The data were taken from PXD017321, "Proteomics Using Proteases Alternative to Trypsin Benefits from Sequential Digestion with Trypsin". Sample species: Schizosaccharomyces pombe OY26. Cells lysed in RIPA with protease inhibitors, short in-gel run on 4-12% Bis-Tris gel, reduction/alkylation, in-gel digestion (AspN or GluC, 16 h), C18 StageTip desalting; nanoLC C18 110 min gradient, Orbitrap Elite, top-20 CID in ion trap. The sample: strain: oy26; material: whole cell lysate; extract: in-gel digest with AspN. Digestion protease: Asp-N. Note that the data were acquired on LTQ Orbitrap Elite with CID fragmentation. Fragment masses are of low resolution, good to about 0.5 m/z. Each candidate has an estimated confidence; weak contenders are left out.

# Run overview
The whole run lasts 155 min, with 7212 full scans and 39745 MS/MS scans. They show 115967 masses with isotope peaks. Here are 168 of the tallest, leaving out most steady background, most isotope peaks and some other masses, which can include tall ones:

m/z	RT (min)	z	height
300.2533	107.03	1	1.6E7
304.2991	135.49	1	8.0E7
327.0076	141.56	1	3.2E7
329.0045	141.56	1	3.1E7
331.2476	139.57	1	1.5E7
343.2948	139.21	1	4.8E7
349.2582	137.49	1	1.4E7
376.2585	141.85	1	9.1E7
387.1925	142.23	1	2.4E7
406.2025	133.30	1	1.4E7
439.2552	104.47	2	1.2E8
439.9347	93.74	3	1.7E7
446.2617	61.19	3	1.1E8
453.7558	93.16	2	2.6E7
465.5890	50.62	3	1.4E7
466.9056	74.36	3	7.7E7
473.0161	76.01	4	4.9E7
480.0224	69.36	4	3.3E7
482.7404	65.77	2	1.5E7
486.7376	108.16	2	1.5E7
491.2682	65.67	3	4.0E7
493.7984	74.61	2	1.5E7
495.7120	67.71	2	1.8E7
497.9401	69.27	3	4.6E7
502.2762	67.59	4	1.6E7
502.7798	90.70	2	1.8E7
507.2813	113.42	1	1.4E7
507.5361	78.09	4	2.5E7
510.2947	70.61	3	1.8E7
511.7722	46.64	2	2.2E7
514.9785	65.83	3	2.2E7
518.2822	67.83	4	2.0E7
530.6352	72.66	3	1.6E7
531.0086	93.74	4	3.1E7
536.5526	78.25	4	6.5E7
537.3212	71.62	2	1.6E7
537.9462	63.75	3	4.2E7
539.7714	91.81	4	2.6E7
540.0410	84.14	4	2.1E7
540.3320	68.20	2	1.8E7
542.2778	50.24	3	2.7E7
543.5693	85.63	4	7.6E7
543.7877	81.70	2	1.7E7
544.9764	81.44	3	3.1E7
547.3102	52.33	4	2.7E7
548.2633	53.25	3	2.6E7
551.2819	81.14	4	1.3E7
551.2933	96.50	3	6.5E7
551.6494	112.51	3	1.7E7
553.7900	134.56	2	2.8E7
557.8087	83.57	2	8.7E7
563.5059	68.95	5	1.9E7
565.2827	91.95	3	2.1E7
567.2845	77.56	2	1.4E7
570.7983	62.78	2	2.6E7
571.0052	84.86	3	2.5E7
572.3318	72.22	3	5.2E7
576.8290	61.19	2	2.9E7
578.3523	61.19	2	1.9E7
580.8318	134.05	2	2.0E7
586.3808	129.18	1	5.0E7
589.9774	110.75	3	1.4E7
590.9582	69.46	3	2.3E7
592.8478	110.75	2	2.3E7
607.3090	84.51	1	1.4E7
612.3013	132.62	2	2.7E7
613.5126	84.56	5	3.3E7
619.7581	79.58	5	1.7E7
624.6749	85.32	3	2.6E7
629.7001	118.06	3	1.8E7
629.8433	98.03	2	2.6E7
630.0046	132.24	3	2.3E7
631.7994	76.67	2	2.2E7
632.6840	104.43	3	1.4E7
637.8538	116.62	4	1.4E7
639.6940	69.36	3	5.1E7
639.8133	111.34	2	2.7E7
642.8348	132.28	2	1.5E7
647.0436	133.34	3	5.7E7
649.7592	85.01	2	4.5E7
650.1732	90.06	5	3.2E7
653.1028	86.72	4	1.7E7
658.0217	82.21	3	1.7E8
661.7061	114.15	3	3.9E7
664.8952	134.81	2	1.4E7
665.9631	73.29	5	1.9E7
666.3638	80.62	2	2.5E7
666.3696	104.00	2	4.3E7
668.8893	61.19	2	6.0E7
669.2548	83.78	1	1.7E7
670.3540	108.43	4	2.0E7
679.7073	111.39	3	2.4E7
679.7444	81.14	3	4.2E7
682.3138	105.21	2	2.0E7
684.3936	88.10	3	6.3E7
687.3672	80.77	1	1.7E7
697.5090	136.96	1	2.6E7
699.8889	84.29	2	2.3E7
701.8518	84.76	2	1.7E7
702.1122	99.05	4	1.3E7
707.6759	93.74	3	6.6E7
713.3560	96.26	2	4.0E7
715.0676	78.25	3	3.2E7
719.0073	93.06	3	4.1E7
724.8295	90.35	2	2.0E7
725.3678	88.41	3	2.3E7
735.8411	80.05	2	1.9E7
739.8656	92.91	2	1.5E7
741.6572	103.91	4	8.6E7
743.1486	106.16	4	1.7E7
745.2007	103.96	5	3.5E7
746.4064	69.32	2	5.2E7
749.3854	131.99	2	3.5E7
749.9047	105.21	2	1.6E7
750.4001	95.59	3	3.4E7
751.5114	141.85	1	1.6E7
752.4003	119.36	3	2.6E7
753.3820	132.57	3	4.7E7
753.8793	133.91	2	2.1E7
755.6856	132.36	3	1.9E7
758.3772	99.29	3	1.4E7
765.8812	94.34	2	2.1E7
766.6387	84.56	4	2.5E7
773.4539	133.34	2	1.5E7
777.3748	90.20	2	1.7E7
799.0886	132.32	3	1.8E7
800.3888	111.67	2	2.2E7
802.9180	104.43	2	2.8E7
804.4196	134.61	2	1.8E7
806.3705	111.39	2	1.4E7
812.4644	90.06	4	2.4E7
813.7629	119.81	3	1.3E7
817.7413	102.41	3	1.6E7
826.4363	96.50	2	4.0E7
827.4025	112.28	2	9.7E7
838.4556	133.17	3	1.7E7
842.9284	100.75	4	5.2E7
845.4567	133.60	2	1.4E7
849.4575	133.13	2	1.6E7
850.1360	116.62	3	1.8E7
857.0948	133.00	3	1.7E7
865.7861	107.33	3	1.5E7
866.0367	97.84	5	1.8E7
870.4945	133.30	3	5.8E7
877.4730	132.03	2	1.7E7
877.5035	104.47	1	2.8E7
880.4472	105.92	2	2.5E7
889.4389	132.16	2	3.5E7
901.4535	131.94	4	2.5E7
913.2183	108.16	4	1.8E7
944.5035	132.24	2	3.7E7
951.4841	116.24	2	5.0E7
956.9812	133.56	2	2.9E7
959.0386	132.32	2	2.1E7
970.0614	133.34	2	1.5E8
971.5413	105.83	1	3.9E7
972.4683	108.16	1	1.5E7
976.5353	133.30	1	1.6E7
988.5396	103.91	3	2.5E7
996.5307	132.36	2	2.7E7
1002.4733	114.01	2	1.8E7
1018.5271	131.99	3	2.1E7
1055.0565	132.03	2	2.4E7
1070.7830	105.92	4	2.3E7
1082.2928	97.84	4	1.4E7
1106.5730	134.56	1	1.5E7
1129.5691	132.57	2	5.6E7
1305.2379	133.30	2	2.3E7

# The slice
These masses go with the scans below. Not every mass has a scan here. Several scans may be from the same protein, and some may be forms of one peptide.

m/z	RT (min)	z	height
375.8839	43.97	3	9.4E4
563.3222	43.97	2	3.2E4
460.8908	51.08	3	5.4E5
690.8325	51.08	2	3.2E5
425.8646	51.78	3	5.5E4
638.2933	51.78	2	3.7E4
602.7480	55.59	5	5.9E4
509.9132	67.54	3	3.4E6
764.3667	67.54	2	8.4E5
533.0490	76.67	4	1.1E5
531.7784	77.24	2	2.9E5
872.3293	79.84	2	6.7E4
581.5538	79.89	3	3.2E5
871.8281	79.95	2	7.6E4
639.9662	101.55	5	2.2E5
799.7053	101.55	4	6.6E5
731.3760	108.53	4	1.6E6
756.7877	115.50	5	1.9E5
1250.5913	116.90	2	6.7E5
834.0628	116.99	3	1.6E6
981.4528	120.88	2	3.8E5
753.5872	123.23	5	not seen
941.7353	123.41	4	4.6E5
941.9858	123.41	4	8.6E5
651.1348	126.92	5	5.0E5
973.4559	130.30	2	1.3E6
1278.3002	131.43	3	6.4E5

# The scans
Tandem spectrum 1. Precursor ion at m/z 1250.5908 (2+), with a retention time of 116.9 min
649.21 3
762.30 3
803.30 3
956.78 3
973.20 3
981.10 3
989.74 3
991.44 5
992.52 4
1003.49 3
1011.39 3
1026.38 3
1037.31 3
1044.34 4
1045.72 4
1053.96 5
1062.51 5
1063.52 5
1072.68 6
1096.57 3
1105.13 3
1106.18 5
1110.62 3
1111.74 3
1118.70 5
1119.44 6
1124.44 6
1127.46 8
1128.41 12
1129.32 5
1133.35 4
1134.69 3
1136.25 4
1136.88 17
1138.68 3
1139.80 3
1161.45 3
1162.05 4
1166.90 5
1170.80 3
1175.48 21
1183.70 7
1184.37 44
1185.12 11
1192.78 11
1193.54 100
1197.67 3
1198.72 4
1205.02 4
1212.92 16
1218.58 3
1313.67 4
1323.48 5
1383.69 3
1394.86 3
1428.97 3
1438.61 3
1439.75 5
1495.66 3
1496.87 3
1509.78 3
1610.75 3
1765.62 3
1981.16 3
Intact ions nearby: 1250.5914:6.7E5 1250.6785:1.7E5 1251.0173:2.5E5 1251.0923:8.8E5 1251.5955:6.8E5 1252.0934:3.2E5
Shortlist: {"DFEQELQTAAQSSSLEKSYELP": "90%"}
Source protein: Actin (act1, P10989)
Peak identities: 1438.61: y13 | 1509.78: y14 +A | 1610.75: y15 +T | 1981.16: y18 +ELQ | 649.21: b5 | 762.30: b6 +L | 991.44: b8 +QT | 1062.51: b9 +A | 1133.35: b10 +A | 1136.88: b20²⁺ | 1134.69: y10-H2O | 1044.34: b9-H2O | 1127.46: b20-H2O²⁺ | 1184.37: y21-H2O²⁺ or b21-H2O²⁺ | 1192.78: y21²⁺ or b21²⁺

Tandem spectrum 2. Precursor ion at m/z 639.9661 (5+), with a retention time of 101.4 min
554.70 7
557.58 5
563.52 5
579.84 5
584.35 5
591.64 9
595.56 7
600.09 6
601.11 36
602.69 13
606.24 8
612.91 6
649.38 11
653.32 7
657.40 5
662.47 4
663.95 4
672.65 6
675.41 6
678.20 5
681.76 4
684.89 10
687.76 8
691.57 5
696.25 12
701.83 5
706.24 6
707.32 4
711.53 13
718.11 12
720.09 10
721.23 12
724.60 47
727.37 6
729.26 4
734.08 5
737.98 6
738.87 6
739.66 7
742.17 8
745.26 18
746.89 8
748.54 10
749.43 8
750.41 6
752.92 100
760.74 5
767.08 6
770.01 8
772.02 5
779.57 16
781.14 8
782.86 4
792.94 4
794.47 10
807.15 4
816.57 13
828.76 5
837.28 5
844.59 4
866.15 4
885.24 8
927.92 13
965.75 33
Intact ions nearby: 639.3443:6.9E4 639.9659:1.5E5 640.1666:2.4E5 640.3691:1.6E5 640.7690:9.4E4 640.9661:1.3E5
Shortlist: {"DISGRIRRGPAPLNLAIPAYTFEGSKIIIG": "90%"}
Source protein: Cytochrome b-c1 complex subunit Rieske, mitochondrial (rip1, Q09154)
Peak identities: 816.57: y8 | 752.92: b14²⁺ | 601.11: b17³⁺ +LAI | 711.53: b20³⁺ +PAY | 745.26: b21³⁺ +T | 965.75: b27³⁺

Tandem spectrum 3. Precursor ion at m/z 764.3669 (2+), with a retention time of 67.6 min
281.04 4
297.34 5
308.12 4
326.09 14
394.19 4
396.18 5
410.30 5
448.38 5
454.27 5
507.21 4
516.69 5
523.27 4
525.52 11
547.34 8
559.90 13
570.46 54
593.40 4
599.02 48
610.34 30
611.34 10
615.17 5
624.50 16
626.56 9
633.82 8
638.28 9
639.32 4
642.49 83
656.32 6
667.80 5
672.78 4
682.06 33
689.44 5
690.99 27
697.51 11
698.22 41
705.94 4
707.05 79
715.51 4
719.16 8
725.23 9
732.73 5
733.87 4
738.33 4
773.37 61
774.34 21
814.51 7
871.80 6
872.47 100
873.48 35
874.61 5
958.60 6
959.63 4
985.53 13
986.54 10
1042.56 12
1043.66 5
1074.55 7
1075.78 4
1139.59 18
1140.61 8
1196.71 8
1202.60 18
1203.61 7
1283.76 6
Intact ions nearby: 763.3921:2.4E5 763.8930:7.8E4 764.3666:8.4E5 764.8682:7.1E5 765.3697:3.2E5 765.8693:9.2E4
Shortlist: {"DESGPGIVYRKC[+57.0215]F": "99%"}
Source protein: Actin (act1, P10989)
Peak identities: 326.09: y2 +C[+57.0215]F | 454.27: y3 +K | 610.34: y4 +R | 773.37: y5 +Y | 872.47: y6 +V | 985.53: y7 +I | 1042.56: y8 +G | 1139.59: y9 +P | 570.46: y9²⁺ | 1196.71: y10 +G | 599.02: y10²⁺ | 1283.76: y11 +S | 642.49: y11²⁺ | 707.05: y12²⁺ +E | 656.32: b7 | 1074.55: b10 +VYR | 1202.60: b11 +K | 682.06: b12²⁺ +C[+57.0215] | 308.12: y2-H2O | 638.28: b7-H2O | 738.33: b8-NH3 | 611.34: y4 13C | 639.32: b7-H2O 13C | 774.34: y5 13C | 873.48: y6 13C | 986.54: y7 13C | 1043.66: y8 13C | 1140.61: y9 13C | 1203.61: b11 13C

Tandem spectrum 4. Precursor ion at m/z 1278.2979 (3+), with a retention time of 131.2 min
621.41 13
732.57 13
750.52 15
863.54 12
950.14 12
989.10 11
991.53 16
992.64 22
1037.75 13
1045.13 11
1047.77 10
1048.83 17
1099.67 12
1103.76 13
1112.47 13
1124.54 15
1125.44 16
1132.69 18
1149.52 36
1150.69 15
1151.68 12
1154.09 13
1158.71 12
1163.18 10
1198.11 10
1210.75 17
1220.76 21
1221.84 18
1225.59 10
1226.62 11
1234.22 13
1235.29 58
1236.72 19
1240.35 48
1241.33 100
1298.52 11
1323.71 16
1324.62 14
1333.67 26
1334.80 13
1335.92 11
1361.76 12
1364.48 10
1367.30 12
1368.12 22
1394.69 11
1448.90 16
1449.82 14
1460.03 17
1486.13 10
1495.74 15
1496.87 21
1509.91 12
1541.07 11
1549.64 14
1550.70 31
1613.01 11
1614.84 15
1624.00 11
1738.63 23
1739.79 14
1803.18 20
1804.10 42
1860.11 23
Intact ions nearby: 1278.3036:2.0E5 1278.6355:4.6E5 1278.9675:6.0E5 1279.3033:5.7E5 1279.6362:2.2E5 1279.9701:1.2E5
Shortlist: {"DIKEKLC[+57.0215]YVALDFEQELQTAAQSSSLEKSYELP": "90%"}
Source protein: Actin (act1, P10989)
Peak identities: 1509.91: y14 | 1149.52: b9 | 1220.76: b10 +A | 1333.67: b11 +L | 1448.90: b12 +D | 1112.47: b18²⁺ | 1198.11: b20²⁺ +TA | 1549.64: b27²⁺ | 1132.69: b9-NH3 | 1240.35: y32³⁺ or b32³⁺ | 1803.18: y31²⁺ or b31²⁺ | 1150.69: b9 13C | 1221.84: b10 13C | 1334.80: b11 13C | 1449.82: b12 13C

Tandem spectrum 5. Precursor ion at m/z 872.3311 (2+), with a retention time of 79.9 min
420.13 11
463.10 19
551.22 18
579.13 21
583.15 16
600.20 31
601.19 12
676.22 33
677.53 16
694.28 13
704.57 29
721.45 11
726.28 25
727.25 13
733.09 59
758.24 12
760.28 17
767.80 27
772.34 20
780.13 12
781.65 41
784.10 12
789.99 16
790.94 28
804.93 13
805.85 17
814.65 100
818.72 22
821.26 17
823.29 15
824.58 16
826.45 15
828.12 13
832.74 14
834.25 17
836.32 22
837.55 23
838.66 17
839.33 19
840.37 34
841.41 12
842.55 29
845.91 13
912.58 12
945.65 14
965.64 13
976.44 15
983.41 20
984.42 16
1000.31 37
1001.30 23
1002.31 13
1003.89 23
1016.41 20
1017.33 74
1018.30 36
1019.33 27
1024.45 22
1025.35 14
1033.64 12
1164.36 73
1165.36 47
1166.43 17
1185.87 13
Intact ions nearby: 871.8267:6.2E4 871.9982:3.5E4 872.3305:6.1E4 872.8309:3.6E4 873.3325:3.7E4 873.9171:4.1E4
Shortlist: {"DYGGWFC[+57.0215]PC[+57.0215]HGSHY via the M+1 peak": "99%"}
Source protein: Cytochrome b-c1 complex subunit Rieske, mitochondrial (rip1, Q09154)
Peak identities: 463.10: y4 | 600.20: y5 +H | 760.28: y6 +C[+57.0215] | 1017.33: y8 +C[+57.0215]P | 1164.36: y9 +F | 676.22: y10²⁺ +W | 733.09: y12²⁺ +GG | 814.65: y13²⁺ +Y | 579.13: b5 | 726.28: b6 +F | 983.41: b8 +C[+57.0215]P | 839.33: y7-H2O | 551.22: a5 | 601.19: y5 13C | 727.25: b6 13C | 984.42: b8 13C | 1018.30: y8 13C | 1165.36: y9 13C

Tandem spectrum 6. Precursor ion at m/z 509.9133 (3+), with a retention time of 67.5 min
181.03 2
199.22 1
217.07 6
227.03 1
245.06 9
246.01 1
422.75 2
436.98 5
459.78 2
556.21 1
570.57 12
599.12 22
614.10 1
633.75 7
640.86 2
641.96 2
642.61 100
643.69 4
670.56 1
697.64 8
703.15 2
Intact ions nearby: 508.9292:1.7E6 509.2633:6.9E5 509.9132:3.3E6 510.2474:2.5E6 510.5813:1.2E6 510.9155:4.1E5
Same neutral mass as scan 3, in a different charge state and at about the same time. Recurring here: scan 3's y9²⁺, y10²⁺ and y11²⁺.
Shortlist: {"DESGPGIVYRKC[+57.0215]F": "90%"}
Source protein: Actin (act1, P10989)
Peak identities: 436.98: y6²⁺ | 570.57: y9²⁺ +PGI | 599.12: y10²⁺ +G | 642.61: y11²⁺ +S | 245.06: b2 +DE | 217.07: a2

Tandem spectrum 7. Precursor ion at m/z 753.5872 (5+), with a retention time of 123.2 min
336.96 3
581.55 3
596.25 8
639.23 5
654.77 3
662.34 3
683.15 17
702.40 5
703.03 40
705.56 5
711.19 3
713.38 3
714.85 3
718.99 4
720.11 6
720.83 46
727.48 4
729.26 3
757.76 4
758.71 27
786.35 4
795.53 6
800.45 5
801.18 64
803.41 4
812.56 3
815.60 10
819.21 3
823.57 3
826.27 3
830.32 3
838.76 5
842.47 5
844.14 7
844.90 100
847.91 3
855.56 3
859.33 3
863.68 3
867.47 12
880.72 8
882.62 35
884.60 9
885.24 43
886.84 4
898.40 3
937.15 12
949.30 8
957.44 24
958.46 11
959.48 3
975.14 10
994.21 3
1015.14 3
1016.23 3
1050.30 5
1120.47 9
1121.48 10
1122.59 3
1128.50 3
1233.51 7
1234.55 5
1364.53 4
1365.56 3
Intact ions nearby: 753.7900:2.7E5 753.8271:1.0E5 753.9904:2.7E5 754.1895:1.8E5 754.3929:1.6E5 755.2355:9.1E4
Shortlist: {"DLAGRDLTDYLMKILMERGYTFSTTAEREIVR": "90%"}
Source protein: Actin (act1, P10989)
Peak identities: 815.60: y14²⁺ | 720.83: y18³⁺ | 844.90: y21³⁺ +MKI | 882.62: y22³⁺ +L | 975.14: y24³⁺ +DY | 842.47: b8 | 957.44: b9 +D | 1120.47: b10 +Y | 1233.51: b11 +L | 1364.53: b12 +M | 683.15: b12²⁺ or y17³⁺ | 801.18: y6 or y20³⁺ | 958.46: b9 13C | 1234.55: b11 13C | 1365.56: b12 13C

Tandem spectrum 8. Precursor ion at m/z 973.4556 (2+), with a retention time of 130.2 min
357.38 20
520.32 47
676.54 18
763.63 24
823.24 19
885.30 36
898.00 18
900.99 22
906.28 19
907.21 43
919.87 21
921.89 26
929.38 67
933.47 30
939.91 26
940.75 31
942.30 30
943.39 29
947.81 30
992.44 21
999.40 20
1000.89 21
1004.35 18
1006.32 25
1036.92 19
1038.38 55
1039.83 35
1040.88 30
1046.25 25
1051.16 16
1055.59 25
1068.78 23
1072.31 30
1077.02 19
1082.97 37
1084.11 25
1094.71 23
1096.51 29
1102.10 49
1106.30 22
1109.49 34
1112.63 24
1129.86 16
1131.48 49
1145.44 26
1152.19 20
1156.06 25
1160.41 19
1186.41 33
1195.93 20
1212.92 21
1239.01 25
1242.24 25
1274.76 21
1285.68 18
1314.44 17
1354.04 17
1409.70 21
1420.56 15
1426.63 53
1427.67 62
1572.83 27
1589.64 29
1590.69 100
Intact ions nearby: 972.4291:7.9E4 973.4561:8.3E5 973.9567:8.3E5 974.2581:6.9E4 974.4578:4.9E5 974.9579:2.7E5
Shortlist: {"DLYGNVVMSGGTTMYPGIA": "60%"}
Source protein: Actin (act1, P10989), if the peptide is right
Peak identities: 357.38: y4 | 520.32: y5 +Y | 1426.63: b14 | 1589.64: b15 +Y | 1409.70: b14-NH3

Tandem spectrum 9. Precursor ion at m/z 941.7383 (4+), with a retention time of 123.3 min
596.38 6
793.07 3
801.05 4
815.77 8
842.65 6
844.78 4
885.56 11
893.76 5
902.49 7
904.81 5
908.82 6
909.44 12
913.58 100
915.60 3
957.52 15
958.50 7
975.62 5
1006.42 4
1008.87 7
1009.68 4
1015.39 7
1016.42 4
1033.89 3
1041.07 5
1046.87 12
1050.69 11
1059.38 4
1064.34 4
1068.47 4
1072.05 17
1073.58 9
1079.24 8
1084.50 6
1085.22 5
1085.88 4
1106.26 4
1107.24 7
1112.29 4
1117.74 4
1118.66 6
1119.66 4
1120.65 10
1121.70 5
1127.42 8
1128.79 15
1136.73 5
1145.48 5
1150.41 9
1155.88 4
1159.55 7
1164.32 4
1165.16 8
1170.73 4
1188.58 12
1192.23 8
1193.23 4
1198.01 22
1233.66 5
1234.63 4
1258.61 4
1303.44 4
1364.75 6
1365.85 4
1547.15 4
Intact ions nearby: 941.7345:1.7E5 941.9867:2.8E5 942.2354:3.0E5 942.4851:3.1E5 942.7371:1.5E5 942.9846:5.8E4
The same neutral mass as scan 7, at another charge and at about the same time. Shared peaks include scan 7's b9, b10, b11 and b12.
Shortlist: {"DLAGRDLTDYLMKILMERGYTFSTTAEREIVR": "90%"}
Source protein: Actin (act1, P10989)
Peak identities: 957.52: b9 | 1120.65: b10 +Y | 1233.66: b11 +L | 1364.75: b12 +M | 958.50: b9 13C | 1121.70: b10 13C | 1234.63: b11 13C | 1365.85: b12 13C

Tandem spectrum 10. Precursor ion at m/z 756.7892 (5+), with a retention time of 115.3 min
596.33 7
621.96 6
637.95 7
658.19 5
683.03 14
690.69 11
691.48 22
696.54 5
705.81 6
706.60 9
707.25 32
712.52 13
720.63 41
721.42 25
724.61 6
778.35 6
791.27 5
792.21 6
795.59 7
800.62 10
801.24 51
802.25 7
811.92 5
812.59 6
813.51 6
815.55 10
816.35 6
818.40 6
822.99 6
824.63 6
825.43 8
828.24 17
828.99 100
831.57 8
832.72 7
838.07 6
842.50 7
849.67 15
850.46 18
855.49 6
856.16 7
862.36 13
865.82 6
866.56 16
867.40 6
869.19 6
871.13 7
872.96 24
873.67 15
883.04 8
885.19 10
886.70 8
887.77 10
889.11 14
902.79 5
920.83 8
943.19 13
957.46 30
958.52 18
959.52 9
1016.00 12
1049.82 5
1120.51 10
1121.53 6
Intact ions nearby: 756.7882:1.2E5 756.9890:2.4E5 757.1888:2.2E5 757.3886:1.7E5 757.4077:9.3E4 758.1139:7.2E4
Shortlist: {"DLAGRDLTDYLM[+15.9949]KILMERGYTFSTTAEREIVR": "45%", "DLAGRDLTDYLMKILM[+15.9949]ERGYTFSTTAEREIVR": "40%"}
Source protein: Actin (act1, P10989)
Peak identities, assuming the first: 815.55: y14²⁺ | 720.63: y18³⁺ | 887.77: y22³⁺ | 842.50: b8 | 957.46: b9 +D | 1120.51: b10 +Y | 825.43: b8-NH3 | 801.24: y6 or y20³⁺ | 958.52: b9 13C | 1121.53: b10 13C

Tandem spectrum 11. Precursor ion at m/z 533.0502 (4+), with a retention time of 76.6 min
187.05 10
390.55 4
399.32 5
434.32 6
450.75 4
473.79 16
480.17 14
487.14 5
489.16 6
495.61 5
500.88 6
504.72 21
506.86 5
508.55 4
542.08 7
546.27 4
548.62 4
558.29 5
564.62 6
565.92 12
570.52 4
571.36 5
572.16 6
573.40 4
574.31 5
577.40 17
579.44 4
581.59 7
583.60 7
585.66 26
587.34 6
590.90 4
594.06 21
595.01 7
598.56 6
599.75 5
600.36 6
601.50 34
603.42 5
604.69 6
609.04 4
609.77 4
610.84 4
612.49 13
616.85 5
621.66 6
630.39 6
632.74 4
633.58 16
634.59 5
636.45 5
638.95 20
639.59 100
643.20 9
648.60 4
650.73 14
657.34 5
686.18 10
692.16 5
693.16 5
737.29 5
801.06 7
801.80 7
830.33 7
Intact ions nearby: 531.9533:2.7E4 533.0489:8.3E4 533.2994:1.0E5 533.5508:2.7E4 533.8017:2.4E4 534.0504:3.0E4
Shortlist: {"DVDAKETALQLC[+57.0215]KQLKLR": "99%"}
Source protein: Nucleoporin nup85 (nup85, Q9UUE5)
Peak identities: 657.34: y5 | 594.06: y9²⁺ | 650.73: y10²⁺ +L | 686.18: y11²⁺ +A | 577.40: y14³⁺ +KET | 830.33: b8 | 187.05: a2

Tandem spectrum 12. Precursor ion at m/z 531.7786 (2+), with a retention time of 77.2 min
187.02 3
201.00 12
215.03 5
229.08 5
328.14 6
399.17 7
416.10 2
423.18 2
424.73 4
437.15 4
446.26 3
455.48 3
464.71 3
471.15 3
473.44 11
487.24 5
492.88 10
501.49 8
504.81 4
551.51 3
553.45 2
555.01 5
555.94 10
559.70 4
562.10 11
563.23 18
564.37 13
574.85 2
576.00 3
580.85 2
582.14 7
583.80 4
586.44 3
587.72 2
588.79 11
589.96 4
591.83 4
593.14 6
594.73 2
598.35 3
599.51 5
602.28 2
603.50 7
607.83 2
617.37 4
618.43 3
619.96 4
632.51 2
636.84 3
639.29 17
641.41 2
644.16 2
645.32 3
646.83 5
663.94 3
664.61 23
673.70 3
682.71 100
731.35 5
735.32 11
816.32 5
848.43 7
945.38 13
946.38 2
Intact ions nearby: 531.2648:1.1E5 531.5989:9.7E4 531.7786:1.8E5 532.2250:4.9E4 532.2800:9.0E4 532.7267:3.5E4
Shortlist: {"DVLAMSKAEV": "99%"}
Source protein: Cytochrome b-c1 complex subunit Rieske, mitochondrial (rip1, Q09154)
Peak identities: 446.26: y4 | 735.32: y7 +AMS | 848.43: y8 +L | 215.03: b2 +DV | 328.14: b3 +L | 399.17: b4 +A | 617.37: b6 +MS | 816.32: b8 +KA | 945.38: b9 +E | 473.44: b9²⁺ | 229.08: y2-H2O | 187.02: a2 | 946.38: b9 13C

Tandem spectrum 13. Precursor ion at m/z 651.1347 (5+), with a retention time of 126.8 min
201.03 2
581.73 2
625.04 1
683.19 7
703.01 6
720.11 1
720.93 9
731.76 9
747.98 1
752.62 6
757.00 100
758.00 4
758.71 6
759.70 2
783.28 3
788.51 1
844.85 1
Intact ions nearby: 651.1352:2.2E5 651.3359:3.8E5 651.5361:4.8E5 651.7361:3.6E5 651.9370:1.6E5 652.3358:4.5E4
Shortlist: {"DLTDYLMKILMERGYTFSTTAEREIVR": "60%"}
Source protein: Actin (act1, P10989), if the peptide is right
Peak identities: 783.28: y6-H2O

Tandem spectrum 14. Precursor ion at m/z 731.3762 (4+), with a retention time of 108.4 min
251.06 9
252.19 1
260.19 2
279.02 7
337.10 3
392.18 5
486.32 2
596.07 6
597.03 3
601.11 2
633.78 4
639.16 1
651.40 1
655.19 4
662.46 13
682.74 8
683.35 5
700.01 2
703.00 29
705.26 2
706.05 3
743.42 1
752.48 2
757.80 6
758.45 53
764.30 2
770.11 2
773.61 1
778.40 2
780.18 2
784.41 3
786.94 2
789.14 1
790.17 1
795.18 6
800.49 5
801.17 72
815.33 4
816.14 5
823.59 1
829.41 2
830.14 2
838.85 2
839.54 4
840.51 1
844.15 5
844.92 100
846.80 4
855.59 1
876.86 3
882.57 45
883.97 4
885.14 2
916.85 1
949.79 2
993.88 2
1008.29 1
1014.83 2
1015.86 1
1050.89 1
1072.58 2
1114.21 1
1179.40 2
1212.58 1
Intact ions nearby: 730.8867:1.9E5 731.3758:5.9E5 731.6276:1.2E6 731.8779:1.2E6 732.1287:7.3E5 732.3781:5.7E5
Relative to scan 7, the neutral mass is about 841.42 Da lighter. Shared peaks include scan 7's y14²⁺, y21³⁺ and y22³⁺. Shifted by that mass: that scan's b10 to 279.02 (b2 here), b11 to 392.18 (b3 here).
Shortlist: {"DYLMKILMERGYTFSTTAEREIVR": "99%"}
Source protein: Actin (act1, P10989)
Peak identities: 786.94: y13²⁺ | 815.33: y14²⁺ +G | 596.07: y15³⁺ +R | 682.74: y17³⁺ +ME | 758.45: y19³⁺ +IL | 844.92: y21³⁺ +MK | 882.57: y22³⁺ +L | 279.02: b2 +DY | 392.18: b3 +L | 784.41: y6-NH3 | 251.06: a2 | 801.17: y6 or y20³⁺

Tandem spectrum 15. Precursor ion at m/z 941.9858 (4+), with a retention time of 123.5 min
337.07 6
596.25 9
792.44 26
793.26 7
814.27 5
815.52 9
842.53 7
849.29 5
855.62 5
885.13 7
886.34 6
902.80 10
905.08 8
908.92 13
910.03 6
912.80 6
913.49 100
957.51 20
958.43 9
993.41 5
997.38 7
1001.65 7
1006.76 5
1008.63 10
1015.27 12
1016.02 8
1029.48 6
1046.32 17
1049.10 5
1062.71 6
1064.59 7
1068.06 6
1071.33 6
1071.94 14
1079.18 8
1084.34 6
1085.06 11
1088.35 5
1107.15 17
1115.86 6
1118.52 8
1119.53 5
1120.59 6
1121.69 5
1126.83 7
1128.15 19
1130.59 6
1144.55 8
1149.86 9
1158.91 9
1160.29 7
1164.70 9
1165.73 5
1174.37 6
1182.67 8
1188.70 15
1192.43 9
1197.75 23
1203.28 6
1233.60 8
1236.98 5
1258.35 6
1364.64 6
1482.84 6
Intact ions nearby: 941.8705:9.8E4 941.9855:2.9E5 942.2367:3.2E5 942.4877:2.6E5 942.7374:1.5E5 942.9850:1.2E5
Shortlist: {"DLAGRDLTDYLMKILMERGYTFSTTAEREIVR via the M+1 peak": "90%"}
Source protein: Actin (act1, P10989)
Peak identities: 815.52: y14²⁺ | 1008.63: y25³⁺ | 1046.32: y26³⁺ +L | 842.53: b8 | 957.51: b9 +D | 1120.59: b10 +Y | 1233.60: b11 +L | 1364.64: b12 +M | 1068.06: b18²⁺ | 1164.70: b30³⁺ | 1144.55: y10-NH3 | 958.43: b9 13C | 1121.69: b10 13C

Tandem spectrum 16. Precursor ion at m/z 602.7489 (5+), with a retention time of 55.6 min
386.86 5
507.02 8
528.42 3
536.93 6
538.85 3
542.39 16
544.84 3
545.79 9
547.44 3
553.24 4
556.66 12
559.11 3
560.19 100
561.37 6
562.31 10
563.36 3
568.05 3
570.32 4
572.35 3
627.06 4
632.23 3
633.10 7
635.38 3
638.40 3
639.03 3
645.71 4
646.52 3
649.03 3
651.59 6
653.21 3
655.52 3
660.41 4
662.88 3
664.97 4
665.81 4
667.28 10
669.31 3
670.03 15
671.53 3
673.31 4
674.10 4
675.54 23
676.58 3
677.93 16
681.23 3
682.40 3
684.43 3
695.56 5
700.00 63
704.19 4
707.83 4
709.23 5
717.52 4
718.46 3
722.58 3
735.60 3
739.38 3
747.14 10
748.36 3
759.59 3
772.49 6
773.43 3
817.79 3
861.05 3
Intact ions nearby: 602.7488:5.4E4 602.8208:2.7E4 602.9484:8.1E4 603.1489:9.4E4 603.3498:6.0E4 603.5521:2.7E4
Shortlist: {"DVPFKRIPHATIARLQHEKPLSKEKA": "90%"}
Source protein: Uncharacterized RNA-binding protein C1827.05c (SPCC1827.05c, O74978)
Peak identities: 562.31: y5 | 675.54: y6 +L | 772.49: y7 +P | 747.14: b19³⁺ | 545.79: b9²⁺ or y14³⁺ | 563.36: y5 13C | 676.58: y6 13C | 773.43: y7 13C

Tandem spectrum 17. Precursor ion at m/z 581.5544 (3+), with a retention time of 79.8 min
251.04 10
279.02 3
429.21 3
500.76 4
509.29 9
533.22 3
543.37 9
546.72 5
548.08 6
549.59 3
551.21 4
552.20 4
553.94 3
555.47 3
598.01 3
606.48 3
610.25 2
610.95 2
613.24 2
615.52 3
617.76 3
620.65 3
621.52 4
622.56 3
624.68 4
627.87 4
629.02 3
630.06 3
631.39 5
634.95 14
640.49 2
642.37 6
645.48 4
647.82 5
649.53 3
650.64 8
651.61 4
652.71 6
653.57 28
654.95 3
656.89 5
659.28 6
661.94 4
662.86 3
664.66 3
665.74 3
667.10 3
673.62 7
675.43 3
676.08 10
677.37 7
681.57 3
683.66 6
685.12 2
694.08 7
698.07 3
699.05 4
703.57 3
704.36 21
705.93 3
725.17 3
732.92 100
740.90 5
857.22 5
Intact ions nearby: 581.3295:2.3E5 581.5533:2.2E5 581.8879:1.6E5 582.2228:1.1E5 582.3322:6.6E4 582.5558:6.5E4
Shortlist: {"DYGGWFC[+57.0215]PC[+57.0215]HGSHY": "90%"}
Source protein: Cytochrome b-c1 complex subunit Rieske, mitochondrial (rip1, Q09154)
Peak identities: 509.29: y8²⁺ | 676.08: y10²⁺ +WF | 704.36: y11²⁺ +G | 732.92: y12²⁺ +G | 543.37: y13³⁺ +Y | 279.02: b2 +DY | 251.04: a2

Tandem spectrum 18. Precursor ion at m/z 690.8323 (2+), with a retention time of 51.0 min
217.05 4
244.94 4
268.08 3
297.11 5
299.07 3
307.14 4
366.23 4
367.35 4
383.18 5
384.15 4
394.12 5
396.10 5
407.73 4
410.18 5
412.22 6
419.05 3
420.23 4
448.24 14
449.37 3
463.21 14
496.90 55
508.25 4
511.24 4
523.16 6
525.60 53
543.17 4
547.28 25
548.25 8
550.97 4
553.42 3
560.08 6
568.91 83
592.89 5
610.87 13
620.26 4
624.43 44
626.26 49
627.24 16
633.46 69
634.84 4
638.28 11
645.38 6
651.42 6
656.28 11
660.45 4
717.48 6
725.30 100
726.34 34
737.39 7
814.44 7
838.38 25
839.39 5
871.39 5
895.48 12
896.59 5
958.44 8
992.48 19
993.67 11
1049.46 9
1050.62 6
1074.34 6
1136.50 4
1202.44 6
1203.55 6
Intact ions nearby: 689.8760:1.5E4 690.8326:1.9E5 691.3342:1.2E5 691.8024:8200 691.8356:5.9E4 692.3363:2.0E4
Relative to scan 6, this peptide measures about 147.07 Da lighter. Recurring here: that scan's b2. Moved by the same mass, divided by the ion's charge: that scan's y9²⁺ to 496.90 (y8²⁺ here), y10²⁺ to 525.60 (y9²⁺ here), y11²⁺ to 568.91 (y10²⁺ here).
Shortlist: {"DESGPGIVYRKC[+57.0215]": "99%"}
Source protein: Actin (act1, P10989)
Peak identities: 307.14: y2 +KC[+57.0215] | 463.21: y3 +R | 626.26: y4 +Y | 725.30: y5 +V | 838.38: y6 +I | 895.48: y7 +G | 448.24: y7²⁺ | 992.48: y8 +P | 496.90: y8²⁺ | 1049.46: y9 +G | 525.60: y9²⁺ | 1136.50: y10 +S | 568.91: y10²⁺ | 633.46: y11²⁺ +E | 244.94: b2 +DE | 543.17: b6 | 656.28: b7 +I | 1074.34: b10 +VYR | 1202.44: b11 +K | 624.43: y11-H2O²⁺ | 638.28: b7-H2O | 737.39: b8-H2O | 217.05: a2 | 627.24: y4 13C | 726.34: y5 13C | 839.39: y6 13C | 896.59: y7 13C | 993.67: y8 13C | 1050.62: y9 13C

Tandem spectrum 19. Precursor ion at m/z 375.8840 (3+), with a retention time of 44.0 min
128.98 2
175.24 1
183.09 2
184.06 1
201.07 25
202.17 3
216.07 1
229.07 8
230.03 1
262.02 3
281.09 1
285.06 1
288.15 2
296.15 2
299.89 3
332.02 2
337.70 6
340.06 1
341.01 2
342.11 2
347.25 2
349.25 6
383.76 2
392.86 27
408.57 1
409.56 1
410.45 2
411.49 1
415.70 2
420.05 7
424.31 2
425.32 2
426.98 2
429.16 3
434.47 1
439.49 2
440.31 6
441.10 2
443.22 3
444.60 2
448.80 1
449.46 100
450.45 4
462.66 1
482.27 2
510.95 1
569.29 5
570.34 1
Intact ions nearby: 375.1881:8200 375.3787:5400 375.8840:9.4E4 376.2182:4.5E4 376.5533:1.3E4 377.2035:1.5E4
Shortlist: {"DLLSKSGHLR": "99%"}
Source protein: Nucleoporin nup85 (nup85, Q9UUE5)
Peak identities: 569.29: y5 | 349.25: y6²⁺ +K | 392.86: y7²⁺ +S | 449.46: y8²⁺ +L | 229.07: b2 +DL | 429.16: b4 +LS | 201.07: a2 | 570.34: y5 13C

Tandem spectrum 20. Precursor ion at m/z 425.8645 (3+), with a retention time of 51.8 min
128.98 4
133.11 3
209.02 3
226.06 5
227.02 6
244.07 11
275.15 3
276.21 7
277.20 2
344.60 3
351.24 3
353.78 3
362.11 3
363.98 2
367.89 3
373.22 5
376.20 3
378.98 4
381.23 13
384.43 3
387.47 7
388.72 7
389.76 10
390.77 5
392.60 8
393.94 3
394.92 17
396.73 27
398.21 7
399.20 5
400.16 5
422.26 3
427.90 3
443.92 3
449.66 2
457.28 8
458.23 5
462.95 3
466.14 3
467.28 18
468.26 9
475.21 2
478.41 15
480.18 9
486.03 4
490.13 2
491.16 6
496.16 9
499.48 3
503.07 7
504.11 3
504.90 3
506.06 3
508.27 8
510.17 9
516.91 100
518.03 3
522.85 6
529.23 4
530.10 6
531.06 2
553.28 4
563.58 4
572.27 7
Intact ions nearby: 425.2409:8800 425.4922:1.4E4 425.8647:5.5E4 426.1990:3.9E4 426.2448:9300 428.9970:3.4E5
Shortlist: {"DQVHENMFKGA": "99%"}
Source protein: Uncharacterized RNA-binding protein C1827.05c (SPCC1827.05c, O74978)
Peak identities: 275.15: y3 +KGA | 422.26: y4 +F | 553.28: y5 +M | 467.28: y8²⁺ +HEN | 516.91: y9²⁺ +V | 244.07: b2 +DQ | 480.18: b4 +VH | 389.76: y7-H2O²⁺

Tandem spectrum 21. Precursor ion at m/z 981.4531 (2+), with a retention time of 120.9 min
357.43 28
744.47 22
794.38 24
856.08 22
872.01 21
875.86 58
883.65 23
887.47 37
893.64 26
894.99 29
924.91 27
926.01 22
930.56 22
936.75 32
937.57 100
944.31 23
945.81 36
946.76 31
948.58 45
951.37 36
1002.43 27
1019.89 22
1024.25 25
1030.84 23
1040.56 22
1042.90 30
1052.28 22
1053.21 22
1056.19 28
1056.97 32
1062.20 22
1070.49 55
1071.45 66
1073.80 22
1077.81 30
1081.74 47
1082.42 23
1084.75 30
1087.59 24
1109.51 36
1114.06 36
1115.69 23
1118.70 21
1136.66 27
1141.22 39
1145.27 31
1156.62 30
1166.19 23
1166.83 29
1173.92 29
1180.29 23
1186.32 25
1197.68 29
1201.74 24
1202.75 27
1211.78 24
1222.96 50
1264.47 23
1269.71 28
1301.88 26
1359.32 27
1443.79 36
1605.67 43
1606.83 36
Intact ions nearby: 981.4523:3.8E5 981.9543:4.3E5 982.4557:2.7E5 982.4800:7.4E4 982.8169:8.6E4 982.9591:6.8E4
Shortlist: {"DLYGNVVMSGGTTM[+15.9949]YPGIA": "35%", "DLYGNVVM[+15.9949]SGGTTMYPGIA": "25%"}
Source protein: Actin (act1, P10989), if the peptide is right
Peak identities, assuming the first: 357.43: y4 | 1070.49: y11 | 1201.74: y12 +M | 1605.67: b15 | 744.47: b7-NH3 | 1606.83: b15 13C

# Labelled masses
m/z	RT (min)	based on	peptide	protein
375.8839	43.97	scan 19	DLLSKSGHLR	nup85
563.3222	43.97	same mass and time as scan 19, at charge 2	DLLSKSGHLR	nup85
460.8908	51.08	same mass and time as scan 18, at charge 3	DESGPGIVYRKC[+57.0215]	act1
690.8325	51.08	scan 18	DESGPGIVYRKC[+57.0215]	act1
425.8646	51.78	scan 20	DQVHENMFKGA	SPCC1827.05c
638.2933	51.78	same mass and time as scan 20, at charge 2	DQVHENMFKGA	SPCC1827.05c
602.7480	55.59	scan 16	DVPFKRIPHATIARLQHEKPLSKEKA	SPCC1827.05c
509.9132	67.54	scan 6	DESGPGIVYRKC[+57.0215]F	act1
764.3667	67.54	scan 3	DESGPGIVYRKC[+57.0215]F	act1
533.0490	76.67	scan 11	DVDAKETALQLC[+57.0215]KQLKLR	nup85
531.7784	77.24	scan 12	DVLAMSKAEV	rip1
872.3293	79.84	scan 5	DYGGWFC[+57.0215]PC[+57.0215]HGSHY via the M+1 peak	rip1
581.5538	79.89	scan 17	DYGGWFC[+57.0215]PC[+57.0215]HGSHY	rip1
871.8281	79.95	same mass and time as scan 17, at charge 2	DYGGWFC[+57.0215]PC[+57.0215]HGSHY	rip1
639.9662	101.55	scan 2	DISGRIRRGPAPLNLAIPAYTFEGSKIIIG	rip1
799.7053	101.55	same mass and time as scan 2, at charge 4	DISGRIRRGPAPLNLAIPAYTFEGSKIIIG	rip1
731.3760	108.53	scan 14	DYLMKILMERGYTFSTTAEREIVR	act1
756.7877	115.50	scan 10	DLAGRDLTDYLM[+15.9949]KILMERGYTFSTTAEREIVR (site uncertain)	act1
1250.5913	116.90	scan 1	DFEQELQTAAQSSSLEKSYELP	act1
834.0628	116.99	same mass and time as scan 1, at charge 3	DFEQELQTAAQSSSLEKSYELP	act1
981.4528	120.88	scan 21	DLYGNVVMSGGTTM[+15.9949]YPGIA (only a guess)	act1, if the peptide is right
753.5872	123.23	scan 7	DLAGRDLTDYLMKILMERGYTFSTTAEREIVR	act1
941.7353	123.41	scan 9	DLAGRDLTDYLMKILMERGYTFSTTAEREIVR	act1
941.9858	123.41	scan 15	DLAGRDLTDYLMKILMERGYTFSTTAEREIVR via the M+1 peak	act1
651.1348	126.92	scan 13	DLTDYLMKILMERGYTFSTTAEREIVR (uncertain)	act1, if the peptide is right
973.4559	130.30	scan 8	DLYGNVVMSGGTTMYPGIA (uncertain)	act1, if the peptide is right
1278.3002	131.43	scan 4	DIKEKLC[+57.0215]YVALDFEQELQTAAQSSSLEKSYELP	act1

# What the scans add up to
- Scans 1, 3, 4, 6, 7, 9, 10, 14, 15 and 18: 6 peptides of Actin (act1, P10989). These scans cover residues 179-243 and 363-375 of its 375 residues. Scans 8, 13 and 21 may belong here too.
- Scans 2, 5, 12 and 17: 3 peptides of Cytochrome b-c1 complex subunit Rieske, mitochondrial (rip1, Q09154). These scans cover residues 100-109 and 185-228 of its 228 residues.
- Scans 11 and 19: 2 peptides of Nucleoporin nup85 (nup85, Q9UUE5). These scans cover residues 402-411 and 470-487 of its 675 residues.
- Scans 16 and 20: 2 peptides of Uncharacterized RNA-binding protein C1827.05c (SPCC1827.05c, O74978). These scans cover residues 184-220 of its 276 residues.